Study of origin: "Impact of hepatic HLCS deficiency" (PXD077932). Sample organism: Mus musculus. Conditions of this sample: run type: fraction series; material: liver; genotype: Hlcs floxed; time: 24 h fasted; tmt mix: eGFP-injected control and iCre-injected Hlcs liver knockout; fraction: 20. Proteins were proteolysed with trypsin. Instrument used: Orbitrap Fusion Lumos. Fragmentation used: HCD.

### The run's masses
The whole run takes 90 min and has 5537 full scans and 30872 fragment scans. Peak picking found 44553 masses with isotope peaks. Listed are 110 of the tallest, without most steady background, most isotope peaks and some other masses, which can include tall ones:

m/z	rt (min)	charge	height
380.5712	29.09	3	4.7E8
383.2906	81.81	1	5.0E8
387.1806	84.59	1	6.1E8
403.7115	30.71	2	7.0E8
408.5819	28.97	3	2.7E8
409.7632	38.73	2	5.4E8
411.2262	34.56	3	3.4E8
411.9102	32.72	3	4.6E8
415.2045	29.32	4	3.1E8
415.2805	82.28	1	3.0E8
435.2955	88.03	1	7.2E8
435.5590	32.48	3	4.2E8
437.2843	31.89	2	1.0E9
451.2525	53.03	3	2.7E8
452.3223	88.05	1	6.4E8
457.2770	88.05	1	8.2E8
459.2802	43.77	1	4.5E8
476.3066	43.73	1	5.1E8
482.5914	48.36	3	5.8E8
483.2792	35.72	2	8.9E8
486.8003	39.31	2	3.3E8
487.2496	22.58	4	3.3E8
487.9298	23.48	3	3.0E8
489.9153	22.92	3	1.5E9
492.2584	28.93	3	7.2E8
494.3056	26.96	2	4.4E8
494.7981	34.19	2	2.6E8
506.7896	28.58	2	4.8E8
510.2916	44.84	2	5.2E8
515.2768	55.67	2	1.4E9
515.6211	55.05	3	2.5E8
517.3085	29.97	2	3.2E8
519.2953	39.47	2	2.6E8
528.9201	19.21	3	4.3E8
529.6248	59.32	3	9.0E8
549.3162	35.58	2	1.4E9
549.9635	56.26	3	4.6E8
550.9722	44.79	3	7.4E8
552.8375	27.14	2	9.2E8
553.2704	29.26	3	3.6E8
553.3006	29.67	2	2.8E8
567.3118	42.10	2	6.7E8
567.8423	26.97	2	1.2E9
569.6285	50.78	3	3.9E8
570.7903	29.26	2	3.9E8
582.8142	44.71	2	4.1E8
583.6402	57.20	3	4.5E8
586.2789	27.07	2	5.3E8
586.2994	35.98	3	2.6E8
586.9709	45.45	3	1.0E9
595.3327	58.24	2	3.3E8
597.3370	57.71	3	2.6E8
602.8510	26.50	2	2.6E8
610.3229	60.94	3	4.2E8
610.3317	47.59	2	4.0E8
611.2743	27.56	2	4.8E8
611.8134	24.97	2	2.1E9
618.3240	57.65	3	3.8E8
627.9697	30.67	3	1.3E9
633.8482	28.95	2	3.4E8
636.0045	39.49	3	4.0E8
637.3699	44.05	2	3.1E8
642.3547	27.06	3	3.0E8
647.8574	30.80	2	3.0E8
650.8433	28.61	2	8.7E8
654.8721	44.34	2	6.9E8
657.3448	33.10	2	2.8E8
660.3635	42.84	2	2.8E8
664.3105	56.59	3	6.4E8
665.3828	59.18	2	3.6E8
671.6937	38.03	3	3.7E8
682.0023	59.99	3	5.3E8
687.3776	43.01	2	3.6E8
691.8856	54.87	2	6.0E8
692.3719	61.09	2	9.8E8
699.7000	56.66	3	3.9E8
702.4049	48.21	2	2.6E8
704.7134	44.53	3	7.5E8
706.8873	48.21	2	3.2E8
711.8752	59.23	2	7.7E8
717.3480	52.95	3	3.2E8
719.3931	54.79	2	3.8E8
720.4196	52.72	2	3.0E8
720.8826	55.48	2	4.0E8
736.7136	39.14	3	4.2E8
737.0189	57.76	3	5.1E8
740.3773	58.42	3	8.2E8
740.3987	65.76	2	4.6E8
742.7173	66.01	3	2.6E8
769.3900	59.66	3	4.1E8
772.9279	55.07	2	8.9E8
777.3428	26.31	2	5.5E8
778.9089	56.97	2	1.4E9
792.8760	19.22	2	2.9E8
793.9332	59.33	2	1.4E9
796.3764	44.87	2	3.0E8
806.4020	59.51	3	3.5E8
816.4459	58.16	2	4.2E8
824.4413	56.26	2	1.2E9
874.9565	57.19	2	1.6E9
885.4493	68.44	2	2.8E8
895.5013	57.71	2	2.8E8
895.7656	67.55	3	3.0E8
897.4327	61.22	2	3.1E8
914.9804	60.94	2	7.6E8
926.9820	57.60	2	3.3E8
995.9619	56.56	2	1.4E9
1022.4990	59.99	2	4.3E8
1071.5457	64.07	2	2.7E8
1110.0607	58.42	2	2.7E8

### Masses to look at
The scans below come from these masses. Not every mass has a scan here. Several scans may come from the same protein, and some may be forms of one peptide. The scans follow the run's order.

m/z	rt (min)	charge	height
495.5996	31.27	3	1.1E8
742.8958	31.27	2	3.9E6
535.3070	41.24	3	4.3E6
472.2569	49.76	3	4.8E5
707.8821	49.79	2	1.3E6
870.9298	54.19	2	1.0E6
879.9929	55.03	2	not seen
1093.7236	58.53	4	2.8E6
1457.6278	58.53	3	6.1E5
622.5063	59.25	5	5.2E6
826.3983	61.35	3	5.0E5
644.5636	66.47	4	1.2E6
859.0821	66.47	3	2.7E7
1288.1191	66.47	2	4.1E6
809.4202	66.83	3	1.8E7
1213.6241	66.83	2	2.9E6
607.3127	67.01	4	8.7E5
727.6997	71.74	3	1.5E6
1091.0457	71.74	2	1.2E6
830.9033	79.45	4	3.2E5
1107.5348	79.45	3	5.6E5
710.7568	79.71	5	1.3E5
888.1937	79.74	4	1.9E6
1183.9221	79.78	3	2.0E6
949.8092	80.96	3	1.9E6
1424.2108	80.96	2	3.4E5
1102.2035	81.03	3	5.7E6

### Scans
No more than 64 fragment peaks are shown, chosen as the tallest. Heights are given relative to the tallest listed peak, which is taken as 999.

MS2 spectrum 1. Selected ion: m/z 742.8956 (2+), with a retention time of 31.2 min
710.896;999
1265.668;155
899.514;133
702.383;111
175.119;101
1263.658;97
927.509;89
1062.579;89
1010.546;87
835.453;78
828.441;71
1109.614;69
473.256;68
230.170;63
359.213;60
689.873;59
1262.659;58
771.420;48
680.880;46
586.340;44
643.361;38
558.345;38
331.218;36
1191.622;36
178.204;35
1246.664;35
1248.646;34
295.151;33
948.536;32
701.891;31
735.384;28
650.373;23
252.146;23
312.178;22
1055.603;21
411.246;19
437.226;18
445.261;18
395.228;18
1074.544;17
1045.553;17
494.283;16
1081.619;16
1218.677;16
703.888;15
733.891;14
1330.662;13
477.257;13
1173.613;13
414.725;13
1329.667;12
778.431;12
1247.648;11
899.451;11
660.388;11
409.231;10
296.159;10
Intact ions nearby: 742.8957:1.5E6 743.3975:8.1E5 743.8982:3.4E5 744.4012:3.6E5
Fragment assignments: 175.119 y(1) +R | 312.178 y(2) +H | 411.246 y(3) +V | 899.451 y(8) | 359.213 b(1) +(tmt)-E | 473.256 b(2) +N | 586.340 b(3) +L | 643.361 b(4) +G | 771.420 b(5) +Q | 828.441 b(6) +G | 927.509 b(7) +V | 1074.544 b(8) +M(ox) | 1173.613 b(9) +V | 295.151 y(2)-NH3 | 494.283 y(4)-CH4SO | 650.373 y(6)-CH4SO | 778.431 y(7)-CH4SO | 835.453 y(8)-CH4SO | 948.536 y(9)-CH4SO | 1062.579 y(10)-CH4SO | 1010.546 b(8)-CH4SO | 1109.614 b(9)-CH4SO | 331.218 a(1) | 445.261 a(2) | 558.345 a(3) | 899.514 a(7) | 710.896 precursor-CH4SO++ | 733.891 precursor-H2O++ | 230.170 intact tag
What it could be:
  (tmt)-ENLGQGVM(ox)VHR 99%
From: Epoxide hydrolase 1 (Ephx1, Q9D379)

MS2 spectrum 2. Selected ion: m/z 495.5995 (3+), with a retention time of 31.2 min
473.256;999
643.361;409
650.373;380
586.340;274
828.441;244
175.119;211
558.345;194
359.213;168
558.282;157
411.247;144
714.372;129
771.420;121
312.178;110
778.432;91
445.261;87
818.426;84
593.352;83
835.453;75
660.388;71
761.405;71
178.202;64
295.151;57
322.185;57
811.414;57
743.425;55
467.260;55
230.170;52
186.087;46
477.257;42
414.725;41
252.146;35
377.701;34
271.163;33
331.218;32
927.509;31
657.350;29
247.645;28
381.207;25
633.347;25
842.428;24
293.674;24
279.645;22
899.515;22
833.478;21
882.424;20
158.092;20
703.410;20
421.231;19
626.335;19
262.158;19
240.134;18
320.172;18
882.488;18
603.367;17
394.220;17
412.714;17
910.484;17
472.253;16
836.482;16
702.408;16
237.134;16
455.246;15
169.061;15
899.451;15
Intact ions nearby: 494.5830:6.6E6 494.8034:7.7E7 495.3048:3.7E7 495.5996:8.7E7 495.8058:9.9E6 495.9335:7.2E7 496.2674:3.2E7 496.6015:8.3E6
Same neutral mass as scan 1, at another charge and at about the same time. Recurring here: that scan's b(4), b(5), b(6), b(7), y(1), y(2), y(3) and y(8).
Fragment assignments: 175.119 y(1) +R | 312.178 y(2) +H | 411.247 y(3) +V | 558.282 y(4) +M(ox) | 279.645 y(4)++ | 657.350 y(5) +V | 714.372 y(6) +G | 842.428 y(7) +Q | 899.451 y(8) +G | 359.213 b(1) +(tmt)-E | 473.256 b(2) +N | 586.340 b(3) +L | 643.361 b(4) +G | 771.420 b(5) +Q | 828.441 b(6) +G | 927.509 b(7) +V | 158.092 y(1)-NH3 | 295.151 y(2)-NH3 | 394.220 y(3)-NH3 | 247.645 y(4)-CH4SO++ | 593.352 y(5)-CH4SO | 650.373 y(6)-CH4SO | 778.432 y(7)-CH4SO | 835.453 y(8)-CH4SO | 882.424 y(8)-NH3 | 455.246 b(2)-H2O | 626.335 b(4)-NH3 | 811.414 b(6)-NH3 | 910.484 b(7)-NH3 | 331.218 a(1) | 445.261 a(2) | 558.345 a(3) | 743.425 a(5) | 899.515 a(7) | 186.087 internal GQ | 237.134 internal VH | 230.170 intact tag
What it could be:
  (tmt)-ENLGQGVM(ox)VHR 99%
From: Epoxide hydrolase 1 (Ephx1, Q9D379)

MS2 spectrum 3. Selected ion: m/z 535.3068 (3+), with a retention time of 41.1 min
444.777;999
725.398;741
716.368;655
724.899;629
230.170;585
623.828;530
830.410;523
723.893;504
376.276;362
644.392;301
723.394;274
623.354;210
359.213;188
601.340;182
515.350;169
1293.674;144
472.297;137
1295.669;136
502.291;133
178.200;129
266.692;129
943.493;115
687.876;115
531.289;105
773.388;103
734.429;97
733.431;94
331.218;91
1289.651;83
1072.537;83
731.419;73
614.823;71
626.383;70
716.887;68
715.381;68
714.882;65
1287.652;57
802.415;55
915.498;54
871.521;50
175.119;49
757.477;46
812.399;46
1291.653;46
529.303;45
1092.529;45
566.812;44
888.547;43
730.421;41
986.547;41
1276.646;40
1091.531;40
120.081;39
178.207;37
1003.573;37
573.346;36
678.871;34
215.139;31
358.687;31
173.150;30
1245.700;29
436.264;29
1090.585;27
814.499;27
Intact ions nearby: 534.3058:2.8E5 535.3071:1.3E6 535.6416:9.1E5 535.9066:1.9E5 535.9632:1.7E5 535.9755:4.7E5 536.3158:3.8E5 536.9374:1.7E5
Fragment assignments: 376.276 y(1) +K(tmt) | 266.692 y(2)++ +R | 888.547 y(6) | 444.777 y(6)++ | 1003.573 y(7) +D | 502.291 y(7)++ | 566.812 y(8)++ +E | 1245.700 y(9) +L | 623.354 y(9)++ | 359.213 b(1) +(tmt)-E | 472.297 b(2) +L | 601.340 b(3) +E | 716.368 b(4) +D | 773.388 b(5) +G | 830.410 b(6) +G | 943.493 b(7) +L | 1072.537 b(8) +E | 614.823 b(9)++ +R | 515.350 y(2)-NH3 | 644.392 y(3)-NH3 | 757.477 y(4)-NH3 | 814.499 y(5)-NH3 | 871.521 y(6)-NH3 | 436.264 y(6)-NH3++ | 986.547 y(7)-NH3 | 812.399 b(6)-H2O | 573.346 a(3) | 802.415 a(6) | 915.498 a(7) | 529.303 precursor-H2O+++ | 230.170 intact tag
What it could be:
  (tmt)-ELEDGGLERK(tmt) 99%
From: Epoxide hydrolase 1 (Ephx1, Q9D379)

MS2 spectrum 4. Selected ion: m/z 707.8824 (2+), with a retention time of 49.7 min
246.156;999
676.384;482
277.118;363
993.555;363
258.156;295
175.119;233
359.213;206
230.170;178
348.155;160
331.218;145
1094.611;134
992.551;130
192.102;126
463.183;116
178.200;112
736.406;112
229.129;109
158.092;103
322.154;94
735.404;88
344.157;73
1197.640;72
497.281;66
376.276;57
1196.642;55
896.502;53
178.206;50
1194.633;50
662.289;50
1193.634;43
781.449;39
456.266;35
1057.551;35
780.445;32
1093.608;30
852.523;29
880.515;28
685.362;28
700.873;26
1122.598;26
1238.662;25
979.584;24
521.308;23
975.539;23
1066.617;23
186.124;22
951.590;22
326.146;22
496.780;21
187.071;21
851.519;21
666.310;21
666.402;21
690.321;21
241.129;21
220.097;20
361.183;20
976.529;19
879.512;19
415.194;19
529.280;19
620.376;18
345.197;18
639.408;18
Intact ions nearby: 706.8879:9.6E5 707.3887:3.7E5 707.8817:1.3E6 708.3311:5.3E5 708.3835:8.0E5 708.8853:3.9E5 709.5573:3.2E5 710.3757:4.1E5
Fragment assignments: 175.119 y(1) +R | 322.154 y(2) +M(ox) | 359.213 b(1) +(tmt)-E | 456.266 b(2) +P | 666.402 b(4) +PL | 780.445 b(6) +GG | 879.512 b(7) +V | 1093.608 b(9) +VD | 158.092 y(1)-NH3 | 258.156 y(2)-CH4SO | 685.362 y(7)-CH4SO | 992.551 y(10)-CH4SO | 331.218 a(1) | 851.519 a(7) | 230.170 intact tag
What it could be:
  (tmt)-EPPLGGVVDM(ox)R 99%
From: SHC-transforming protein 1 (Shc1, P98083)

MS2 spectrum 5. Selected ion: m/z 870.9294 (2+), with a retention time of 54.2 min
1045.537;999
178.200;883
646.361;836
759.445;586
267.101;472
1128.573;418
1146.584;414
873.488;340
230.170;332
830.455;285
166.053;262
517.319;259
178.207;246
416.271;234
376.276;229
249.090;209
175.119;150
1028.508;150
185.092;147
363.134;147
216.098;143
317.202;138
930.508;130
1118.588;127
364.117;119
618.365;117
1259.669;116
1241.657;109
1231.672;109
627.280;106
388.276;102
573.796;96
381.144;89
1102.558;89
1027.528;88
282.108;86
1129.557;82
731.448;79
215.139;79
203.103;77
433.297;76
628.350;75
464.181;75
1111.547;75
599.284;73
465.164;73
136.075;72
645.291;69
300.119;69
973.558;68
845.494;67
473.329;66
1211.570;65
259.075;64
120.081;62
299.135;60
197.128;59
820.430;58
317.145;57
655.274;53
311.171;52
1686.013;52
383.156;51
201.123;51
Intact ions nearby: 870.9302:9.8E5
Fragment assignments: 166.053 y(1) +M(ox) | 267.101 y(2) +T | 381.144 y(3) +N | 317.202 b(1) +(tmt)-S | 416.271 b(2) +V | 517.319 b(3) +T | 646.361 b(4) +E | 759.445 b(5) +L | 873.488 b(6) +N | 930.508 b(7) +G | 1045.537 b(8) +D | 1146.584 b(9) +T | 1259.669 b(10) +I | 203.103 y(2)-CH4SO | 249.090 y(2)-H2O | 317.145 y(3)-CH4SO | 363.134 y(3)-H2O | 364.117 y(3)-NH3 | 464.181 y(4)-H2O | 465.164 y(4)-NH3 | 628.350 b(4)-H2O | 1027.528 b(8)-H2O | 1028.508 b(8)-NH3 | 1128.573 b(9)-H2O | 1129.557 b(9)-NH3 | 1241.657 b(10)-H2O | 388.276 a(2) | 618.365 a(4) | 731.448 a(5) | 845.494 a(6) | 1118.588 a(9) | 1231.672 a(10) | 197.128 internal TI-H2O | 201.123 internal VT | 215.139 internal TI | 216.098 internal TN | 230.170 intact tag
What it could be:
  (tmt)-SVTELNGDTITNTM(ox) 99%
From: Fatty acid-binding protein, liver (Fabp1, P12710)

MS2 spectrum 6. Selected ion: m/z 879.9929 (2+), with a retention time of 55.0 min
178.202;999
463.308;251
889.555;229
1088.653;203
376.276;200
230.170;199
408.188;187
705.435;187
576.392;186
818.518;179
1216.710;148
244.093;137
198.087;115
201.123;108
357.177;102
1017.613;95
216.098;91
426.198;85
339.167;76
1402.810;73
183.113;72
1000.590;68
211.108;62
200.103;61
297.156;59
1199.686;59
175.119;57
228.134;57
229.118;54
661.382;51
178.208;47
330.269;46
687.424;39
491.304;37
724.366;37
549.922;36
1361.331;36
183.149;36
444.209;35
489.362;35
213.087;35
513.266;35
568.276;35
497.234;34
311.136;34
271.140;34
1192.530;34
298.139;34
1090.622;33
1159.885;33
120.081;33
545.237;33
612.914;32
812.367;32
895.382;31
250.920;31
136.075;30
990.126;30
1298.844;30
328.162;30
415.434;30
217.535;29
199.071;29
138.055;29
Fragment assignments: 376.276 y(1) +K(tmt) | 463.308 y(2) +S | 576.392 y(3) +L | 705.435 y(4) +E | 818.518 y(5) +L | 889.555 y(6) +A | 1017.613 y(7) +Q | 1088.653 y(8) +A | 1216.710 y(9) +Q | 1402.810 y(11) +SV | 229.118 b(2) +EV | 357.177 b(3) +Q | 444.209 b(4) +S | 687.424 y(4)-H2O | 1000.590 y(7)-NH3 | 1199.686 y(9)-NH3 | 211.108 b(2)-H2O | 339.167 b(3)-H2O | 426.198 b(4)-H2O | 724.366 b(7)-H2O | 201.123 a(2) | 198.087 internal QS-H2O | 200.103 internal QA | 216.098 internal QS | 228.134 internal VQ | 271.140 internal AQA | 328.162 internal QAQ | 230.170 intact tag
What it could be:
  EVQSVQAQALELSK(tmt) 99%
From: Protein PML (Pml, Q60953)

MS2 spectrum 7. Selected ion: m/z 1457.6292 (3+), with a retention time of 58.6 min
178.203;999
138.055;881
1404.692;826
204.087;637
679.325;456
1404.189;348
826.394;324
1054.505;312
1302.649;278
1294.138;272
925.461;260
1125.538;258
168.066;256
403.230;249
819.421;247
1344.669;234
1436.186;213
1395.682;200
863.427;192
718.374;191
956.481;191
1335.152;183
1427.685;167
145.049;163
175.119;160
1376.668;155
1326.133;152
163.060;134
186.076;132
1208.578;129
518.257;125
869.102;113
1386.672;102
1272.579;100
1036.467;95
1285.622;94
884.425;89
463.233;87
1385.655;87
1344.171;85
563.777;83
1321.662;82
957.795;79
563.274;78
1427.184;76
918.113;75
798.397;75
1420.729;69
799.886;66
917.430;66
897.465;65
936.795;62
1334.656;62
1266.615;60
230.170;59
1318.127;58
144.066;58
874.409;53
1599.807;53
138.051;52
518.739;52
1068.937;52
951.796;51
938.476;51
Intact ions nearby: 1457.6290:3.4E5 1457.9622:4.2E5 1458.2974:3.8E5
Fragment assignments: 175.119 y(1) +R | 403.230 y(3) +VE | 518.257 y(4) +D | 718.374 y(6) +SL | 819.421 y(7) +T | 956.481 y(8) +H | 679.325 b(4) | 826.394 b(5) +F | 925.461 b(6) +V | 1054.505 b(7) +E | 1125.538 b(8) +A | 1272.579 b(9) +M(ox) | 1385.655 b(10) +I | 938.476 y(8)-H2O | 1266.615 y(11)-NH3 | 1208.578 b(9)-CH4SO | 1321.662 b(10)-CH4SO | 1420.729 b(11)-CH4SO | 798.397 a(5) | 897.465 a(6) | 138.055 oxonium HexNAc fragment | 144.066 oxonium HexNAc fragment | 168.066 oxonium HexNAc-2H2O | 186.076 oxonium HexNAc-H2O | 204.087 oxonium HexNAc | 957.795 Y1+++ | 1334.656 Y0++ | 1436.186 Y1++ | 230.170 intact tag | 1335.152 Y0++ 13C
What it could be:
  (tmt)-GNYDFVEAM(ox)IVNN(HexNAc2Hex8)HTSLDVER 90%
From: Neutral cholesterol ester hydrolase 1 (Nceh1, Q8BLF1)

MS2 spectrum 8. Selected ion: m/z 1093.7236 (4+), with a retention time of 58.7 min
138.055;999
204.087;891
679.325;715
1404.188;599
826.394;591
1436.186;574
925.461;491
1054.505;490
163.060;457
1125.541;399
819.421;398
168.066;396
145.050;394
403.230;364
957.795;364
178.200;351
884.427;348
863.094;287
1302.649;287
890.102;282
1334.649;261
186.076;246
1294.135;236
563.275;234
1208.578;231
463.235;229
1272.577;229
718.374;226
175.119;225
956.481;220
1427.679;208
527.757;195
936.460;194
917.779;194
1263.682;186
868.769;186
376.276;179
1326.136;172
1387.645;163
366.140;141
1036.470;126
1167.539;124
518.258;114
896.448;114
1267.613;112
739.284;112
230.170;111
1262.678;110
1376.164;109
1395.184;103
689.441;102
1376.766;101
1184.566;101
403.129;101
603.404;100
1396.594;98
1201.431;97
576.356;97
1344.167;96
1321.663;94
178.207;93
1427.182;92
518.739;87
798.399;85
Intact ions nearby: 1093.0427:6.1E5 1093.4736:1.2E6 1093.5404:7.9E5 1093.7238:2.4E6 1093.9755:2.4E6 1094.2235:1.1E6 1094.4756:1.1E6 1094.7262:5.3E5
Fragment assignments: 175.119 y(1) +R | 403.230 y(3) +VE | 518.258 y(4) +D | 718.374 y(6) +SL | 819.421 y(7) +T | 956.481 y(8) +H | 1184.566 y(10) +NN | 679.325 b(4) | 826.394 b(5) +F | 925.461 b(6) +V | 1054.505 b(7) +E | 1125.541 b(8) +A | 1272.577 b(9) +M(ox) | 1167.539 y(10)-NH3 | 1208.578 b(9)-CH4SO | 1321.663 b(10)-CH4SO | 798.399 a(5) | 138.055 oxonium HexNAc fragment | 168.066 oxonium HexNAc-2H2O | 186.076 oxonium HexNAc-H2O | 204.087 oxonium HexNAc | 366.140 oxonium HexHexNAc | 890.102 Y0+++ | 957.795 Y1+++ | 1334.649 Y0++ | 1436.186 Y1++ | 230.170 intact tag
What it could be:
  (tmt)-GNYDFVEAM(ox)IVNN(HexNAc2Hex8)HTSLDVER as its M+1 isotope 90%
From: Neutral cholesterol ester hydrolase 1 (Nceh1, Q8BLF1)

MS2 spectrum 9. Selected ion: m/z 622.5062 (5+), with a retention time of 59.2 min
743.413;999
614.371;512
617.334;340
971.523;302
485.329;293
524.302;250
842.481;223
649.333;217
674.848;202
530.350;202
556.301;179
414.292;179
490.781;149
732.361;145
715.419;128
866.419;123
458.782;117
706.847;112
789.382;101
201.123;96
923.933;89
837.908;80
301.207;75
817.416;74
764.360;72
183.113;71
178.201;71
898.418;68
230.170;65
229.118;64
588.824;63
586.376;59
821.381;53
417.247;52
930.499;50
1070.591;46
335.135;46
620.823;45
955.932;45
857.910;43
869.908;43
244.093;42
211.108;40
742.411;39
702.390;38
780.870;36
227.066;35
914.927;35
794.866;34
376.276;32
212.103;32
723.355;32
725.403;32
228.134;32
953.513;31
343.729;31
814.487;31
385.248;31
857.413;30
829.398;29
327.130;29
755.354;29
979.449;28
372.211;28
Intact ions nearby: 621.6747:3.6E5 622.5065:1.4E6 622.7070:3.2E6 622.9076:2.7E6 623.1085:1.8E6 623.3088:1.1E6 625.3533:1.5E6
Fragment assignments: 376.276 y(1) +K(tmt) | 530.350 y(3) +PG | 343.729 y(4)++ +R | 417.247 y(5)++ +M(ox) | 490.781 y(6)++ +F | 556.301 y(7)++ +M | 620.823 y(8)++ +E | 649.333 y(9)++ +G | 706.847 y(10)++ +D | 764.360 y(11)++ +D | 821.381 y(12)++ +N | 869.908 y(13)++ +P | 898.418 y(14)++ +G | 955.932 y(15)++ +D | 301.207 b(1) +(tmt)-A | 414.292 b(2) +L | 485.329 b(3) +A | 614.371 b(4) +E | 743.413 b(5) +E | 842.481 b(6) +V | 971.523 b(7) +E | 1070.591 b(8) +V | 385.248 y(5)-CH4SO++ | 458.782 y(6)-CH4SO++ | 524.302 y(7)-CH4SO++ | 588.824 y(8)-CH4SO++ | 617.334 y(9)-CH4SO++ | 674.848 y(10)-CH4SO++ | 732.361 y(11)-CH4SO++ | 755.354 y(11)-H2O++ | 789.382 y(12)-CH4SO++ | 837.908 y(13)-CH4SO++ | 866.419 y(14)-CH4SO++ | 923.933 y(15)-CH4SO++ | 725.403 b(5)-H2O | 953.513 b(7)-H2O | 586.376 a(4) | 715.419 a(5) | 814.487 a(6) | 201.123 internal EV-CO | 211.108 internal EV-H2O | 212.103 internal PN | 228.134 internal VQ | 229.118 internal EV | 244.093 internal QD | 327.130 internal PND | 230.170 intact tag
What it could be:
  (tmt)-ALAEEVEVQDGPNDDGEMFM(ox)RPGK(tmt) 95%
From: Cytochrome c1, heme protein, mitochondrial (Cyc1, Q9D0M3)

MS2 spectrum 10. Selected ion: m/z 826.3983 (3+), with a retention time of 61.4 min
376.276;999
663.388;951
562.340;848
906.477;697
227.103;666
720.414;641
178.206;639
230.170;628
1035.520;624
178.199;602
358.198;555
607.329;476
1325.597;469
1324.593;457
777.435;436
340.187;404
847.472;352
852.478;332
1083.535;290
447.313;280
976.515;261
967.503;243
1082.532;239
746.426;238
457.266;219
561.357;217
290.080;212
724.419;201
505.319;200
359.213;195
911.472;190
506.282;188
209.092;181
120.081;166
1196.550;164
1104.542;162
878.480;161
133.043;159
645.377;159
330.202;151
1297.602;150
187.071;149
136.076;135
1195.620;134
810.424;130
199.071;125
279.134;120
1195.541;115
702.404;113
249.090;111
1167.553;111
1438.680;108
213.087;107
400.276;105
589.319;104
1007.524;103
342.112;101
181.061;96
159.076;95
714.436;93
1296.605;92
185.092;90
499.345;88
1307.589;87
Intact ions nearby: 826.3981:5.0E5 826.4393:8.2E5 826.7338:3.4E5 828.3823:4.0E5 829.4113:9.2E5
Fragment assignments: 376.276 y(1) +K(tmt) | 505.319 y(2) +E | 562.340 y(3) +G | 663.388 y(4) +T | 810.424 y(5) +M(ox) | 911.472 y(6) +T | 359.213 b(1) +(tmt)-E | 506.282 b(2) +F | 607.329 b(3) +T | 720.414 b(4) +L | 777.435 b(5) +G | 906.477 b(6) +E | 1035.520 b(7) +E | 1195.541 b(8) +C(cam) | 1324.593 b(9) +E | 645.377 y(4)-H2O | 746.426 y(5)-CH4SO | 847.472 y(6)-CH4SO | 976.515 y(7)-CH4SO | 589.319 b(3)-H2O | 702.404 b(4)-H2O | 878.480 a(6) | 1007.524 a(7) | 1167.553 a(8) | 1296.605 a(9) | 159.076 internal TG | 187.071 internal GE | 249.090 internal TM(ox) | 290.080 internal EC(cam) | 120.081 immonium F | 133.043 immonium C(cam) | 230.170 intact tag | 1196.550 b(8) 13C | 1325.597 b(9) 13C
What it could be:
  (tmt)-EFTLGEEC(cam)ELETM(ox)TGEK(tmt) 99%
From: Fatty acid-binding protein, liver (Fabp1, P12710)

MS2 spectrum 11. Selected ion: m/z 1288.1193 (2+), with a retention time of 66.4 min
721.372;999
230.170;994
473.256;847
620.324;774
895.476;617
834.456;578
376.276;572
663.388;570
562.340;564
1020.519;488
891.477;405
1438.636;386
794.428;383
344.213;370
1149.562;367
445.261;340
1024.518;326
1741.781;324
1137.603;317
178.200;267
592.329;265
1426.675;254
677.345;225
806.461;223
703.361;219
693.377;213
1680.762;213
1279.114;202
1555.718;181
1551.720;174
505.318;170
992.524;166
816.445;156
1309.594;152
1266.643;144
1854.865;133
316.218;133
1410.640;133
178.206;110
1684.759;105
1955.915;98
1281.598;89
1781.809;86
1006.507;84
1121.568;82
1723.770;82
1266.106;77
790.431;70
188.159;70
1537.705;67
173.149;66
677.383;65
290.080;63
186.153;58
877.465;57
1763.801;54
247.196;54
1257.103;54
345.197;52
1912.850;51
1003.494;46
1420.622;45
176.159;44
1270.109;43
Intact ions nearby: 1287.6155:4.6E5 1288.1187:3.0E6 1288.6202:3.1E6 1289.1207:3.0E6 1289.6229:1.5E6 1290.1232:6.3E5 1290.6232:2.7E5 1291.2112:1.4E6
Compared with scan 10, this peptide measures about 98.05 Da heavier. Shared peaks include scan 10's y(1), y(2), y(3) and y(4).
Fragment assignments: 376.276 y(1) +K(tmt) | 505.318 y(2) +E | 562.340 y(3) +G | 663.388 y(4) +T | 794.428 y(5) +M | 895.476 y(6) +T | 1024.518 y(7) +E | 1137.603 y(8) +L | 1266.643 y(9) +E | 1426.675 y(10) +C(cam) | 1555.718 y(11) +E | 1684.759 y(12) +E | 1741.781 y(13) +G | 1854.865 y(14) +L | 1955.915 y(15) +T | 344.213 b(1) +(tmt)-N | 473.256 b(2) +E | 620.324 b(3) +F | 721.372 b(4) +T | 834.456 b(5) +L | 891.477 b(6) +G | 1020.519 b(7) +E | 1149.562 b(8) +E | 1309.594 b(9) +C(cam) | 1438.636 b(10) +E | 1551.720 b(11) +L | 1680.762 b(12) +E | 1781.809 b(13) +T | 1912.850 b(14) +M | 877.465 y(6)-H2O | 1006.507 y(7)-H2O | 1537.705 y(11)-H2O | 1723.770 y(13)-H2O | 703.361 b(4)-H2O | 816.445 b(5)-H2O | 1003.494 b(7)-NH3 | 1420.622 b(10)-H2O | 1763.801 b(13)-H2O | 316.218 a(1) | 445.261 a(2) | 592.329 a(3) | 693.377 a(4) | 806.461 a(5) | 992.524 a(7) | 1121.568 a(8) | 1281.598 a(9) | 1410.640 a(10) | 1279.114 precursor-H2O++ | 290.080 internal EC(cam) | 230.170 intact tag
What it could be:
  (tmt)-NEFTLGEEC(cam)ELETMTGEK(tmt) 99%
From: Fatty acid-binding protein, liver (Fabp1, P12710)

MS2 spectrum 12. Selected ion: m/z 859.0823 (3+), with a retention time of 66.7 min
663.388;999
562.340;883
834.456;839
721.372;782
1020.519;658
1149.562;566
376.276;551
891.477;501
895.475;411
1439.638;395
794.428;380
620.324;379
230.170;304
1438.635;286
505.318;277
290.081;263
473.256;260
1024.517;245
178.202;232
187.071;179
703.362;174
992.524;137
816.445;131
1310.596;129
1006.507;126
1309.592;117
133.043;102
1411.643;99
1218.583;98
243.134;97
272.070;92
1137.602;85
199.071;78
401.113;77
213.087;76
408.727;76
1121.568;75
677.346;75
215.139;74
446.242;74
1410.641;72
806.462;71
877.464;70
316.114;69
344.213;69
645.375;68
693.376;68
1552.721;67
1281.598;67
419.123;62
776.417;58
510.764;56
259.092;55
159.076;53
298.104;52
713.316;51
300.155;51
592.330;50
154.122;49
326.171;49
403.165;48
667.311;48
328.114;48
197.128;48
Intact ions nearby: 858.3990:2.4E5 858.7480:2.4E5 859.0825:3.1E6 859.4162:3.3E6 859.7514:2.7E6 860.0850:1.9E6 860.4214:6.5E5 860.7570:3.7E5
Same neutral mass as scan 11, in a different charge state and at about the same time. Shared peaks include scan 11's y(1), y(2), y(3), y(4), y(5), y(6), y(7) and y(8).
Fragment assignments: 376.276 y(1) +K(tmt) | 505.318 y(2) +E | 562.340 y(3) +G | 663.388 y(4) +T | 794.428 y(5) +M | 895.475 y(6) +T | 1024.517 y(7) +E | 1137.602 y(8) +L | 344.213 b(1) +(tmt)-N | 473.256 b(2) +E | 620.324 b(3) +F | 721.372 b(4) +T | 834.456 b(5) +L | 891.477 b(6) +G | 1020.519 b(7) +E | 1149.562 b(8) +E | 1309.592 b(9) +C(cam) | 1438.635 b(10) +E | 645.375 y(4)-H2O | 776.417 y(5)-H2O | 877.464 y(6)-H2O | 1006.507 y(7)-H2O | 703.362 b(4)-H2O | 816.445 b(5)-H2O | 592.330 a(3) | 693.376 a(4) | 806.462 a(5) | 992.524 a(7) | 1121.568 a(8) | 1281.598 a(9) | 1410.641 a(10) | 159.076 internal TG | 187.071 internal GE | 197.128 internal TL-H2O | 215.139 internal TL | 243.134 internal EL | 259.092 internal EE | 272.070 internal EC(cam)-H2O | 290.081 internal EC(cam) | 298.104 internal GEE-H2O | 300.155 internal LGE | 316.114 internal GEE | 401.113 internal EEC(cam)-H2O | 403.165 internal C(cam)EL | 419.123 internal EEC(cam) | 133.043 immonium C(cam) | 230.170 intact tag | 1310.596 b(9) 13C | 1411.643 a(10) 13C | 1439.638 b(10) 13C
What it could be:
  (tmt)-NEFTLGEEC(cam)ELETMTGEK(tmt) 99%
From: Fatty acid-binding protein, liver (Fabp1, P12710)

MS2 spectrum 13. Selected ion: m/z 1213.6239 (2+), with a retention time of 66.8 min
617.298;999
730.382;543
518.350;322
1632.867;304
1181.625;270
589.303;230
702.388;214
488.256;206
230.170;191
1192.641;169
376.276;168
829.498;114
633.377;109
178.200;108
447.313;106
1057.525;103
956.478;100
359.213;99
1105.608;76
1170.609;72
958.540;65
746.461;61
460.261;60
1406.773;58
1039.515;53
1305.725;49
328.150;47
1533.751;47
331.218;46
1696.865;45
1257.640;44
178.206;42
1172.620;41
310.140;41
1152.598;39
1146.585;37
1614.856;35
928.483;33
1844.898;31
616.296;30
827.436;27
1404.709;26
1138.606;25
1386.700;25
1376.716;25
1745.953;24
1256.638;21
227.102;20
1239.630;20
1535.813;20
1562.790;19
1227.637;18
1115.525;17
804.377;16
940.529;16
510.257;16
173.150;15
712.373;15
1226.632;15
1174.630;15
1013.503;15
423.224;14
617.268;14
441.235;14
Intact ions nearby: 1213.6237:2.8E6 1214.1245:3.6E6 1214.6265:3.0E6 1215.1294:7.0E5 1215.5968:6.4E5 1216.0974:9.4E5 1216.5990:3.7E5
Fragment assignments: 376.276 y(1) +K(tmt) | 447.313 y(2) +A | 518.350 y(3) +A | 633.377 y(4) +D | 746.461 y(5) +L | 1256.638 y(9) | 1696.865 y(13) | 359.213 b(1) +(tmt)-E | 488.256 b(2) +E | 617.298 b(3) +E | 730.382 b(4) +I | 827.436 b(5) +P | 956.478 b(6) +E | 1057.525 b(7) +T | 1170.609 b(8) +I | 1257.640 b(9) +S | 1404.709 b(10) +F | 1533.751 b(11) +E | 829.498 y(6)-CH4SO | 958.540 y(7)-CH4SO | 1105.608 y(8)-CH4SO | 1192.641 y(9)-CH4SO | 1305.725 y(10)-CH4SO | 1406.773 y(11)-CH4SO | 1535.813 y(12)-CH4SO | 1632.867 y(13)-CH4SO | 1745.953 y(14)-CH4SO | 712.373 b(4)-H2O | 1039.515 b(7)-H2O | 1152.598 b(8)-H2O | 1239.630 b(9)-H2O | 1386.700 b(10)-H2O | 1844.898 b(14)-CH4SO | 331.218 a(1) | 460.261 a(2) | 589.303 a(3) | 702.388 a(4) | 928.483 a(6) | 1376.716 a(10) | 1181.625 precursor-CH4SO++ | 227.102 internal PE | 310.140 internal PET-H2O | 328.150 internal PET | 441.235 internal IPET | 230.170 intact tag
What it could be:
  (tmt)-EEEIPETISFEM(ox)LDAAK(tmt) 99%
From: Protein FAM162A (Fam162a, Q9D6U8)

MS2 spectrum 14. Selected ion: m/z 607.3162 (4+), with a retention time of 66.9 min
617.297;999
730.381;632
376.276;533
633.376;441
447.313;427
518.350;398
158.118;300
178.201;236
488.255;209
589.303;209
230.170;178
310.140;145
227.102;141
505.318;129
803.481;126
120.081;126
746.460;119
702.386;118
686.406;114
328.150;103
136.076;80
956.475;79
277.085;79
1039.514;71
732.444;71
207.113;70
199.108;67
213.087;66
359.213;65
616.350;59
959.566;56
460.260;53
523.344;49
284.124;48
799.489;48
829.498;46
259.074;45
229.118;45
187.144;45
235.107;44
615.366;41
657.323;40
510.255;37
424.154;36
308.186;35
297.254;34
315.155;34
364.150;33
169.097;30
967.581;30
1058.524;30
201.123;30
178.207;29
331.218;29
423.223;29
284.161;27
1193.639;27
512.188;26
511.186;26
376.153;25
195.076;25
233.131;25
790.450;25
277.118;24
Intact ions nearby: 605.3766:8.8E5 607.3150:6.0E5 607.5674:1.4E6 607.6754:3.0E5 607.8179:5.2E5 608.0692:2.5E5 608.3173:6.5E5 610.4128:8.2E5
The same neutral mass as scan 13, at another charge and at about the same time. Shared peaks include scan 13's b(3), b(4), b(6), y(1), y(2), y(3), y(4) and y(5).
Fragment assignments: 376.276 y(1) +K(tmt) | 447.313 y(2) +A | 518.350 y(3) +A | 633.376 y(4) +D | 746.460 y(5) +L | 359.213 b(1) +(tmt)-E | 488.255 b(2) +E | 617.297 b(3) +E | 730.381 b(4) +I | 956.475 b(6) +PE | 615.366 y(4)-H2O | 616.350 y(4)-NH3 | 308.186 y(4)-H2O++ | 829.498 y(6)-CH4SO | 1039.514 b(7)-H2O | 331.218 a(1) | 460.260 a(2) | 589.303 a(3) | 702.386 a(4) | 199.108 internal PE-CO | 201.123 internal IS | 207.113 internal SF-CO | 227.102 internal PE | 229.118 internal LD | 235.107 internal SF | 259.074 internal EM(ox)-H2O | 277.085 internal EM(ox) | 277.118 internal FE | 310.140 internal PET-H2O | 328.150 internal PET | 364.150 internal SFE | 376.153 internal M(ox)LD | 424.154 internal FEM(ox) | 511.186 internal SFEM(ox) | 120.081 immonium F | 230.170 intact tag
What it could be:
  (tmt)-EEEIPETISFEM(ox)LDAAK(tmt) 99%
From: Protein FAM162A (Fam162a, Q9D6U8)

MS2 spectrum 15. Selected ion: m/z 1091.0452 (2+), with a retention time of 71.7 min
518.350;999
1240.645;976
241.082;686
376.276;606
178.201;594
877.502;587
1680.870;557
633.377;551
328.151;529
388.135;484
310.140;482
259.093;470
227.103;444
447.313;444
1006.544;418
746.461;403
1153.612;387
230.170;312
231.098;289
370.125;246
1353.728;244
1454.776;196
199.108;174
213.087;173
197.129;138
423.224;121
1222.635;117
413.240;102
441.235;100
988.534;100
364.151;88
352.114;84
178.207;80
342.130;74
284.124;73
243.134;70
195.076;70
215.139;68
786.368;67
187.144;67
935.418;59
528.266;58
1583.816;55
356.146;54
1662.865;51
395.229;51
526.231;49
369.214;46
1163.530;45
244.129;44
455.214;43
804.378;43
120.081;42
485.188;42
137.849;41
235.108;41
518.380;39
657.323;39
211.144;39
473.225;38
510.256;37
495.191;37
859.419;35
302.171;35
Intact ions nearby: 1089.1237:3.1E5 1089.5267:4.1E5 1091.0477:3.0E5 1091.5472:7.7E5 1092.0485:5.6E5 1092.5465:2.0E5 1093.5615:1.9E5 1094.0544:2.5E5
Relative to scan 13, the neutral mass is about 245.16 Da lighter. Shared peaks include that scan's y(1), y(2), y(3), y(4) and y(5).
Fragment assignments: 376.276 y(1) +K(tmt) | 447.313 y(2) +A | 518.350 y(3) +A | 633.377 y(4) +D | 746.461 y(5) +L | 877.502 y(6) +M | 1006.544 y(7) +E | 1153.612 y(8) +F | 1240.645 y(9) +S | 1353.728 y(10) +I | 1454.776 y(11) +T | 1583.816 y(12) +E | 1680.870 y(13) +P | 259.093 b(2) +EE | 388.135 b(3) +E | 988.534 y(7)-H2O | 1222.635 y(9)-H2O | 1662.865 y(13)-H2O | 241.082 b(2)-H2O | 370.125 b(3)-H2O | 231.098 a(2) | 187.144 internal TI-CO | 197.129 internal TI-H2O | 199.108 internal PE-CO | 211.144 internal IP | 215.139 internal TI | 227.103 internal PE | 235.108 internal SF | 243.134 internal EI | 302.171 internal TIS | 310.140 internal PET-H2O | 328.151 internal PET | 364.151 internal SFE | 441.235 internal IPET | 495.191 internal SFEM | 528.266 internal PETIS | 120.081 immonium F | 230.170 intact tag
What it could be:
  EEEIPETISFEMLDAAK(tmt) 99%
From: Protein FAM162A (Fam162a, Q9D6U8)

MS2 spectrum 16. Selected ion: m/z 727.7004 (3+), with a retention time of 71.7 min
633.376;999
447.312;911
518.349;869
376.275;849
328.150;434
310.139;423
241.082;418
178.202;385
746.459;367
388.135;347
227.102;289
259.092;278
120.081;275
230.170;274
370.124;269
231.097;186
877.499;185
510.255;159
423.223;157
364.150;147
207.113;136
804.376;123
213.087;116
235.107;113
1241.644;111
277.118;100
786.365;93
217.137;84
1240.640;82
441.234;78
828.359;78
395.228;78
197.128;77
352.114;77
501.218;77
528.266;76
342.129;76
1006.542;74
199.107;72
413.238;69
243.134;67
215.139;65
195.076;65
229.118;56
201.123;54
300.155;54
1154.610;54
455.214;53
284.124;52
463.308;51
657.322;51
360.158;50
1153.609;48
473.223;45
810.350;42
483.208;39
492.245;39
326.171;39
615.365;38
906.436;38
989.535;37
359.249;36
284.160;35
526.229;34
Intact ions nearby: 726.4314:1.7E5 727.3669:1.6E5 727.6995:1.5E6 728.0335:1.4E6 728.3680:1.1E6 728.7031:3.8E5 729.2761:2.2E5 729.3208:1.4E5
The same neutral mass as scan 15, at another charge and at about the same time. Recurring here: scan 15's y(2), y(3), y(4), y(5), y(6), y(7), y(8) and y(9).
Fragment assignments: 376.275 y(1) +K(tmt) | 447.312 y(2) +A | 518.349 y(3) +A | 633.376 y(4) +D | 746.459 y(5) +L | 877.499 y(6) +M | 1006.542 y(7) +E | 1153.609 y(8) +F | 1240.640 y(9) +S | 259.092 b(2) +EE | 388.135 b(3) +E | 501.218 b(4) +I | 828.359 b(7) +PET | 359.249 y(1)-NH3 | 615.365 y(4)-H2O | 241.082 b(2)-H2O | 370.124 b(3)-H2O | 483.208 b(4)-H2O | 810.350 b(7)-H2O | 231.097 a(2) | 473.223 a(4) | 197.128 internal TI-H2O | 199.107 internal PE-CO | 201.123 internal IS | 207.113 internal SF-CO | 215.139 internal TI | 227.102 internal PE | 229.118 internal LD | 235.107 internal SF | 243.134 internal EI | 277.118 internal FE | 300.155 internal LDA | 310.139 internal PET-H2O | 328.150 internal PET | 360.158 internal MLD | 364.150 internal SFE | 441.234 internal IPET | 528.266 internal PETIS | 120.081 immonium F | 230.170 intact tag | 1154.610 y(8) 13C | 1241.644 y(9) 13C
What it could be:
  EEEIPETISFEMLDAAK(tmt) 99%
From: Protein FAM162A (Fam162a, Q9D6U8)

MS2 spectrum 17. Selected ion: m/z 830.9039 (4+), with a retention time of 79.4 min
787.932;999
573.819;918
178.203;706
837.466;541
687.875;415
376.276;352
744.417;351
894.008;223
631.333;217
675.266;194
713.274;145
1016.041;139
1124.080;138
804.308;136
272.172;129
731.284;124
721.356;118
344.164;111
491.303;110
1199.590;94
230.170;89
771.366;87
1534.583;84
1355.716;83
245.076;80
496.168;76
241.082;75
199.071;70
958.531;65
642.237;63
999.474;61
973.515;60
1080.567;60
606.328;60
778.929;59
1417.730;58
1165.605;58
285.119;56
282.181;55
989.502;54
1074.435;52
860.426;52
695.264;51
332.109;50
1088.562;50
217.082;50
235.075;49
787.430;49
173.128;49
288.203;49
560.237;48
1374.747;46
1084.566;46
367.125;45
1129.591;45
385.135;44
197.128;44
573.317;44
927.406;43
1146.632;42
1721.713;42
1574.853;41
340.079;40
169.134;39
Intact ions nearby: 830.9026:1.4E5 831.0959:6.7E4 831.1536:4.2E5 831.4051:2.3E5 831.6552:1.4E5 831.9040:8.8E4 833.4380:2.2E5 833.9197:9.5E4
Fragment assignments: 376.276 y(1) +K(tmt) | 491.303 y(2) +D | 606.328 y(3) +D | 721.356 y(4) +D | 1146.632 y(8) | 573.819 y(8)++ | 631.333 y(9)++ +D | 1374.747 y(10) +I | 687.875 y(10)++ | 744.417 y(11)++ +I | 1574.853 y(12) +S | 787.932 y(12)++ | 837.466 y(13)++ +V | 894.008 y(14)++ +L | 958.531 y(15)++ +E | 1016.041 y(16)++ +D | 1080.567 y(17)++ +E | 1124.080 y(18)++ +S | 731.284 b(7) | 927.406 b(9) +PV | 1074.435 b(10) +M(ox) | 1534.583 b(14) | 860.426 y(5)-NH3 | 973.515 y(6)-NH3 | 778.929 y(12)-H2O++ | 241.082 b(2)-H2O | 385.135 b(4)-H2O | 642.237 b(6)-H2O | 713.274 b(7)-H2O | 169.134 internal PV-CO | 197.128 internal PV | 199.071 internal SE-H2O | 217.082 internal SE | 235.075 internal M(ox)S | 245.076 internal ED | 332.109 internal SED | 344.164 internal PVM(ox) | 560.237 internal PVM(ox)SE | 675.266 internal PVM(ox)SED | 230.170 intact tag
What it could be:
  EEGSEQAPVM(ox)SEDELVSIIDGVLRDDDK(tmt) 98%
From: Multiple coagulation factor deficiency protein 2 homolog (Mcfd2, Q8K5B2)

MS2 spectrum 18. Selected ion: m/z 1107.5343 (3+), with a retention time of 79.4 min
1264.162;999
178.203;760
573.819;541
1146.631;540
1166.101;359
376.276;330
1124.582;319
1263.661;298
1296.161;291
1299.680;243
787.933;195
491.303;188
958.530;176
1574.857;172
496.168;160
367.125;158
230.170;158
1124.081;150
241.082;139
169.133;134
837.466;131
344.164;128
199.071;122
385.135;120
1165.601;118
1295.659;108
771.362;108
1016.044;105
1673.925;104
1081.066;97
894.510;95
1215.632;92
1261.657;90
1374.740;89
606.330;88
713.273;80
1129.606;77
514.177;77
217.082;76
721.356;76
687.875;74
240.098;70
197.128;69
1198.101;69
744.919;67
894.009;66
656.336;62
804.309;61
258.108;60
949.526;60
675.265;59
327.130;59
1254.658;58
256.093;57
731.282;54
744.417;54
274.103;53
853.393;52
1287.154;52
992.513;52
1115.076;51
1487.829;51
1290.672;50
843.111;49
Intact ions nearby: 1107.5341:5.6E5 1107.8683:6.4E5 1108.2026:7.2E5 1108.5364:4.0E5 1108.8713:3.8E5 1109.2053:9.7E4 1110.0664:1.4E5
Same neutral mass as scan 17, in a different charge state and at about the same time. Shared peaks include that scan's y(11)++, y(12), y(12)++, y(13)++, y(14)++, y(15)++, y(16)++ and y(18)++.
Fragment assignments: 376.276 y(1) +K(tmt) | 491.303 y(2) +D | 606.330 y(3) +D | 721.356 y(4) +D | 1146.631 y(8) | 573.819 y(8)++ | 1261.657 y(9) +D | 1374.740 y(10) +I | 687.875 y(10)++ | 1487.829 y(11) +I | 744.417 y(11)++ | 1574.857 y(12) +S | 787.933 y(12)++ | 1673.925 y(13) +V | 837.466 y(13)++ | 894.009 y(14)++ +L | 958.530 y(15)++ +E | 1016.044 y(16)++ +D | 1124.081 y(18)++ +SE | 1295.659 y(21)++ +PVM(ox) | 731.282 b(7) | 1129.606 y(8)-NH3 | 949.526 y(15)-H2O++ | 1115.076 y(18)-H2O++ | 1263.661 y(21)-CH4SO++ | 1287.154 y(21)-NH3++ | 241.082 b(2)-H2O | 385.135 b(4)-H2O | 514.177 b(5)-H2O | 713.273 b(7)-H2O | 169.133 internal PV-CO | 197.128 internal PV | 199.071 internal SE-H2O | 217.082 internal SE | 240.098 internal EQ-H2O | 256.093 internal EGS-H2O | 258.108 internal EQ | 274.103 internal EGS | 344.164 internal PVM(ox) | 675.265 internal PVM(ox)SED | 230.170 intact tag | 744.919 y(11)++ 13C | 894.510 y(14)++ 13C | 1124.582 y(18)++ 13C | 1296.161 y(21)++ 13C
What it could be:
  EEGSEQAPVM(ox)SEDELVSIIDGVLRDDDK(tmt) 95%
From: Multiple coagulation factor deficiency protein 2 homolog (Mcfd2, Q8K5B2)

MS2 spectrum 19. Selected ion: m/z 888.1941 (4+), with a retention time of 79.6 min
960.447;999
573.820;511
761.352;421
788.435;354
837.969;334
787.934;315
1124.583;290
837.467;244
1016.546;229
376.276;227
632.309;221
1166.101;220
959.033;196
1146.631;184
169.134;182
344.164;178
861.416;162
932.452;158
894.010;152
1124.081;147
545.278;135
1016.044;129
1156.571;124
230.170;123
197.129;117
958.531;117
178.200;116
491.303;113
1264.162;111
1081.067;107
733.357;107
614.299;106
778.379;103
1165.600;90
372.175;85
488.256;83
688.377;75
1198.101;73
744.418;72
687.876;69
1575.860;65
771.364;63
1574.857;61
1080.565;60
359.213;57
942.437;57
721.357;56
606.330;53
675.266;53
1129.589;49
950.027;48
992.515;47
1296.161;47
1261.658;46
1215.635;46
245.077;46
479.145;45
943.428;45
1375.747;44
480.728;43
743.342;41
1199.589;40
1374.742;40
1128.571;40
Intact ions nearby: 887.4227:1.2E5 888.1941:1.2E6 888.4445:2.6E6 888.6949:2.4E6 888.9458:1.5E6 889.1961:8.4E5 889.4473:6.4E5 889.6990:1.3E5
Against scan 17, this peptide measures about 229.16 Da heavier. Shared peaks include scan 17's y(12), y(12)++, y(13)++, y(14)++, y(15)++, y(16)++, y(17)++ and y(18)++. Moved by the same mass: scan 17's b(7) to 960.447, b(9) to 1156.571.
Fragment assignments: 376.276 y(1) +K(tmt) | 491.303 y(2) +D | 606.330 y(3) +D | 721.357 y(4) +D | 1146.631 y(8) | 573.820 y(8)++ | 1261.658 y(9) +D | 1374.742 y(10) +I | 687.876 y(10)++ | 744.418 y(11)++ +I | 1574.857 y(12) +S | 787.934 y(12)++ | 837.467 y(13)++ +V | 894.010 y(14)++ +L | 958.531 y(15)++ +E | 1016.044 y(16)++ +D | 1080.565 y(17)++ +E | 1124.081 y(18)++ +S | 359.213 b(1) +(tmt)-E | 488.256 b(2) +E | 545.278 b(3) +G | 632.309 b(4) +S | 761.352 b(5) +E | 960.447 b(7) +QA | 1156.571 b(9) +PV | 950.027 y(15)-NH3++ | 614.299 b(4)-H2O | 743.342 b(5)-H2O | 942.437 b(7)-H2O | 943.428 b(7)-NH3 | 733.357 a(5) | 932.452 a(7) | 1128.571 a(9) | 169.134 internal PV-CO | 197.129 internal PV | 245.077 internal ED | 344.164 internal PVM(ox) | 479.145 internal M(ox)SED | 675.266 internal PVM(ox)SED | 230.170 intact tag | 688.377 y(10)++ 13C | 788.435 y(12)++ 13C | 837.969 y(13)++ 13C | 959.033 y(15)++ 13C | 1016.546 y(16)++ 13C | 1081.067 y(17)++ 13C | 1124.583 y(18)++ 13C | 1375.747 y(10) 13C | 1575.860 y(12) 13C
What it could be:
  (tmt)-EEGSEQAPVM(ox)SEDELVSIIDGVLRDDDK(tmt) 99%
From: Multiple coagulation factor deficiency protein 2 homolog (Mcfd2, Q8K5B2)

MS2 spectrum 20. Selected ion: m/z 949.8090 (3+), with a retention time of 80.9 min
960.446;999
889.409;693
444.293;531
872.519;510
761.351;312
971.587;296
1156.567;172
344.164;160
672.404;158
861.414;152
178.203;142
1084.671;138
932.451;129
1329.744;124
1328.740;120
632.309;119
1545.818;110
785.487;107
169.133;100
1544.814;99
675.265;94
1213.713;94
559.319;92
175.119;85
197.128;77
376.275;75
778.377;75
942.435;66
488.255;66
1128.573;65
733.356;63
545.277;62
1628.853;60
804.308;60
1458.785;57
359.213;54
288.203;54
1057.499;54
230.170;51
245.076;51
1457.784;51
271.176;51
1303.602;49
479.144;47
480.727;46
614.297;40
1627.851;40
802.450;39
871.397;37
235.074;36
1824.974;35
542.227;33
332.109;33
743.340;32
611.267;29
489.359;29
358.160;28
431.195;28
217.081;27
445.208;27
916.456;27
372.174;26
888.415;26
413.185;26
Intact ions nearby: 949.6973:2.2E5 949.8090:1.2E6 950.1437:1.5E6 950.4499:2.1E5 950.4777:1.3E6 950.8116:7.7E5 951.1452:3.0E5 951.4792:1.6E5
Compared with scan 19, this peptide measures about 702.34 Da lighter. Recurring here: that scan's b(1), b(2), b(3), b(4), b(5), b(7) and b(9). Moved by the same mass: that scan's y(8) to 444.293 (y(4) here), y(9) to 559.319 (y(5) here), y(10) to 672.404 (y(6) here), y(12) to 872.519 (y(8) here).
Fragment assignments: 175.119 y(1) +R | 288.203 y(2) +L | 444.293 y(4) +GV | 559.319 y(5) +D | 672.404 y(6) +I | 785.487 y(7) +I | 872.519 y(8) +S | 971.587 y(9) +V | 1084.671 y(10) +L | 1213.713 y(11) +E | 1328.740 y(12) +D | 1457.784 y(13) +E | 1544.814 y(14) +S | 359.213 b(1) +(tmt)-E | 488.255 b(2) +E | 545.277 b(3) +G | 632.309 b(4) +S | 761.351 b(5) +E | 889.409 b(6) +Q | 960.446 b(7) +A | 1057.499 b(8) +P | 1156.567 b(9) +V | 1303.602 b(10) +M(ox) | 271.176 y(2)-NH3 | 1627.851 y(15)-CH4SO | 614.297 b(4)-H2O | 743.340 b(5)-H2O | 871.397 b(6)-H2O | 942.435 b(7)-H2O | 733.356 a(5) | 861.414 a(6) | 932.451 a(7) | 1128.573 a(9) | 169.133 internal PV-CO | 197.128 internal PV | 217.081 internal SE | 235.074 internal M(ox)S | 245.076 internal ED | 332.109 internal SED | 344.164 internal PVM(ox) | 358.160 internal DEL | 431.195 internal PVM(ox)S | 479.144 internal M(ox)SED | 675.265 internal PVM(ox)SED | 230.170 intact tag | 1329.744 y(12) 13C | 1458.785 y(13) 13C | 1545.818 y(14) 13C | 1628.853 y(15)-CH4SO 13C
What it could be:
  (tmt)-EEGSEQAPVM(ox)SEDELVSIIDGVLR 99%
From: Multiple coagulation factor deficiency protein 2 homolog (Mcfd2, Q8K5B2)

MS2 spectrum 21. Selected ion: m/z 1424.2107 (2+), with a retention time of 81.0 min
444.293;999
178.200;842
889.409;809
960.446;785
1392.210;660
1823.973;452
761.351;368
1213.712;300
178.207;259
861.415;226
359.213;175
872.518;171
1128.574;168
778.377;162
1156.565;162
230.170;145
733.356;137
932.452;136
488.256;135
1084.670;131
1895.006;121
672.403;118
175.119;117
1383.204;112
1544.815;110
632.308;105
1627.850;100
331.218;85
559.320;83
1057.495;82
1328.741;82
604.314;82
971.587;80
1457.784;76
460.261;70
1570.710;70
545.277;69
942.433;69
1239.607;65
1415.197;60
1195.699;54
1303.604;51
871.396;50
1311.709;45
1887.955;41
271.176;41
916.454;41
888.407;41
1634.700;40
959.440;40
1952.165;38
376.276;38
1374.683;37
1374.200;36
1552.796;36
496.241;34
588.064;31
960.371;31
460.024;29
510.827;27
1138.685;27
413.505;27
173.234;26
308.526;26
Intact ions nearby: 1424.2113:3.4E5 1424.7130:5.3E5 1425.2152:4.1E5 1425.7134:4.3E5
The same neutral mass as scan 20, at another charge and at about the same time. Recurring here: scan 20's y(6), y(8), y(9), y(10), y(11), y(12), y(13) and y(14).
Fragment assignments: 175.119 y(1) +R | 444.293 y(4) +GVL | 559.320 y(5) +D | 672.403 y(6) +I | 872.518 y(8) +SI | 971.587 y(9) +V | 1084.670 y(10) +L | 1213.712 y(11) +E | 1328.741 y(12) +D | 1457.784 y(13) +E | 1544.815 y(14) +S | 1887.955 y(17) +PVM(ox) | 359.213 b(1) +(tmt)-E | 488.256 b(2) +E | 545.277 b(3) +G | 632.308 b(4) +S | 761.351 b(5) +E | 889.409 b(6) +Q | 960.446 b(7) +A | 1057.495 b(8) +P | 1156.565 b(9) +V | 1303.604 b(10) +M(ox) | 1634.700 b(13) +SED | 271.176 y(2)-NH3 | 1195.699 y(11)-H2O | 1311.709 y(12)-NH3 | 1627.850 y(15)-CH4SO | 1823.973 y(17)-CH4SO | 1895.006 y(18)-CH4SO | 871.396 b(6)-H2O | 942.433 b(7)-H2O | 1239.607 b(10)-CH4SO | 1570.710 b(13)-CH4SO | 331.218 a(1) | 460.261 a(2) | 604.314 a(4) | 733.356 a(5) | 861.415 a(6) | 932.452 a(7) | 1128.574 a(9) | 1392.210 precursor-CH4SO++ | 1415.197 precursor-H2O++ | 230.170 intact tag
What it could be:
  (tmt)-EEGSEQAPVM(ox)SEDELVSIIDGVLR 99%
From: Multiple coagulation factor deficiency protein 2 homolog (Mcfd2, Q8K5B2)

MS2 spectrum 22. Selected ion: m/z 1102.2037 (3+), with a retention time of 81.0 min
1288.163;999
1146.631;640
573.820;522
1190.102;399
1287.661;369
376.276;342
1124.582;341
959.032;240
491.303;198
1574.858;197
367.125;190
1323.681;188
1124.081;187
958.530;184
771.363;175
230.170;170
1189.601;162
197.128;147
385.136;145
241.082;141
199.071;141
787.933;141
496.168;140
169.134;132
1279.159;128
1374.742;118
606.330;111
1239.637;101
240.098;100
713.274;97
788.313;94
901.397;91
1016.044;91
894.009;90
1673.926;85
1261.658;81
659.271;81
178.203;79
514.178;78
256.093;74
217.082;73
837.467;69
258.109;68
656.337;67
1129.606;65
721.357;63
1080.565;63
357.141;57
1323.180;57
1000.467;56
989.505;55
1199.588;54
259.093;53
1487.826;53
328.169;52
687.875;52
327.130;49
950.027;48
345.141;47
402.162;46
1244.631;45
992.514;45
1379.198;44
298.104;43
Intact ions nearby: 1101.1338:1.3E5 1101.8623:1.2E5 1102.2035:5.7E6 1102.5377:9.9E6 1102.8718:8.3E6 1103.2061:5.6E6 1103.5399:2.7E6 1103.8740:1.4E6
Compared with scan 18, the neutral mass is about 15.99 Da lighter. Recurring here: that scan's y(12), y(12)++, y(13), y(13)++, y(14)++, y(15)++, y(16)++ and y(18)++. Shifted by that mass, divided by the ion's charge: that scan's y(21)++ to 1287.661.
Fragment assignments: 376.276 y(1) +K(tmt) | 491.303 y(2) +D | 606.330 y(3) +D | 721.357 y(4) +D | 1146.631 y(8) | 573.820 y(8)++ | 1261.658 y(9) +D | 1374.742 y(10) +I | 687.875 y(10)++ | 1487.826 y(11) +I | 1574.858 y(12) +S | 787.933 y(12)++ | 1673.926 y(13) +V | 837.467 y(13)++ | 894.009 y(14)++ +L | 958.530 y(15)++ +E | 1016.044 y(16)++ +D | 1080.565 y(17)++ +E | 1124.081 y(18)++ +S | 1189.601 y(19)++ +M | 1287.661 y(21)++ +PV | 1323.180 y(22)++ +A | 259.093 b(2) +EE | 1129.606 y(8)-NH3 | 1244.631 y(9)-NH3 | 1279.159 y(21)-NH3++ | 241.082 b(2)-H2O | 298.104 b(3)-H2O | 385.136 b(4)-H2O | 514.178 b(5)-H2O | 713.274 b(7)-H2O | 169.134 internal PV-CO | 197.128 internal PV | 199.071 internal SE-H2O | 217.082 internal SE | 240.098 internal EQ-H2O | 258.109 internal EQ | 327.130 internal SEQ-H2O | 328.169 internal PVM | 345.141 internal SEQ | 402.162 internal GSEQ | 659.271 internal PVMSED | 230.170 intact tag | 959.032 y(15)++ 13C | 1124.582 y(18)++ 13C | 1190.102 y(19)++ 13C | 1288.163 y(21)++ 13C
What it could be:
  EEGSEQAPVMSEDELVSIIDGVLRDDDK(tmt) 99%
From: Multiple coagulation factor deficiency protein 2 homolog (Mcfd2, Q8K5B2)

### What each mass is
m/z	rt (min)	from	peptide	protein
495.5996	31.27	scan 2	(tmt)-ENLGQGVM(ox)VHR	Ephx1
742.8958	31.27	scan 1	(tmt)-ENLGQGVM(ox)VHR	Ephx1
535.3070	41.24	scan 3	(tmt)-ELEDGGLERK(tmt)	Ephx1
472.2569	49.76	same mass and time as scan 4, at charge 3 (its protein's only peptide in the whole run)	(tmt)-EPPLGGVVDM(ox)R	Shc1 (rests on one peptide)
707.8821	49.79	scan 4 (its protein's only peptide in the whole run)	(tmt)-EPPLGGVVDM(ox)R	Shc1 (rests on one peptide)
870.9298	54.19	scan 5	(tmt)-SVTELNGDTITNTM(ox)	Fabp1
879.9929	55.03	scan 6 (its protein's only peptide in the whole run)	EVQSVQAQALELSK(tmt)	Pml (rests on one peptide)
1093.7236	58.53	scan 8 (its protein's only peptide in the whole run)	(tmt)-GNYDFVEAM(ox)IVNN(HexNAc2Hex8)HTSLDVER as its M+1 isotope	Nceh1 (rests on one peptide)
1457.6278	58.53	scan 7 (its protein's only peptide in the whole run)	(tmt)-GNYDFVEAM(ox)IVNN(HexNAc2Hex8)HTSLDVER	Nceh1 (rests on one peptide)
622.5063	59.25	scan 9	(tmt)-ALAEEVEVQDGPNDDGEMFM(ox)RPGK(tmt)	Cyc1
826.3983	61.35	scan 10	(tmt)-EFTLGEEC(cam)ELETM(ox)TGEK(tmt)	Fabp1
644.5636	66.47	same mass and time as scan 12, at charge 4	(tmt)-NEFTLGEEC(cam)ELETMTGEK(tmt)	Fabp1
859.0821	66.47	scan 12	(tmt)-NEFTLGEEC(cam)ELETMTGEK(tmt)	Fabp1
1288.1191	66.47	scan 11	(tmt)-NEFTLGEEC(cam)ELETMTGEK(tmt)	Fabp1
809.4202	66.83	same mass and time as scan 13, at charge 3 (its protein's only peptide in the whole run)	(tmt)-EEEIPETISFEM(ox)LDAAK(tmt)	Fam162a (rests on one peptide)
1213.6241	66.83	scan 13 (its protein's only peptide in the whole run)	(tmt)-EEEIPETISFEM(ox)LDAAK(tmt)	Fam162a (rests on one peptide)
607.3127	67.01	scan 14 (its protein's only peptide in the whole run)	(tmt)-EEEIPETISFEM(ox)LDAAK(tmt)	Fam162a (rests on one peptide)
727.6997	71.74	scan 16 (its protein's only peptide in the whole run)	EEEIPETISFEMLDAAK(tmt)	Fam162a (rests on one peptide)
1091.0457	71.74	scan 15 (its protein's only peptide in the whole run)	EEEIPETISFEMLDAAK(tmt)	Fam162a (rests on one peptide)
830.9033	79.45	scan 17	EEGSEQAPVM(ox)SEDELVSIIDGVLRDDDK(tmt)	Mcfd2
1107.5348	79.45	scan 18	EEGSEQAPVM(ox)SEDELVSIIDGVLRDDDK(tmt)	Mcfd2
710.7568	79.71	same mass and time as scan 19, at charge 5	(tmt)-EEGSEQAPVM(ox)SEDELVSIIDGVLRDDDK(tmt)	Mcfd2
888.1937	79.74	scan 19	(tmt)-EEGSEQAPVM(ox)SEDELVSIIDGVLRDDDK(tmt)	Mcfd2
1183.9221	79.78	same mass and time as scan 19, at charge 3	(tmt)-EEGSEQAPVM(ox)SEDELVSIIDGVLRDDDK(tmt)	Mcfd2
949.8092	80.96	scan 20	(tmt)-EEGSEQAPVM(ox)SEDELVSIIDGVLR	Mcfd2
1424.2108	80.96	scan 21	(tmt)-EEGSEQAPVM(ox)SEDELVSIIDGVLR	Mcfd2
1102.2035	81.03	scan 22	EEGSEQAPVMSEDELVSIIDGVLRDDDK(tmt)	Mcfd2

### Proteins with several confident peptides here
- Scans 1, 2 and 3: 2 peptides of Epoxide hydrolase 1 (Ephx1, Q9D379). These scans cover residues 339-348 and 376-386 of its 455 residues.
- Scans 5, 10, 11 and 12: 3 peptides of Fatty acid-binding protein, liver (Fabp1, P12710). These scans cover residues 61-78 and 100-113 of its 127 residues.
- Scans 17, 18, 19, 20, 21 and 22: 2 peptides of Multiple coagulation factor deficiency protein 2 homolog (Mcfd2, Q8K5B2). These scans cover residues 102-129 of its 145 residues.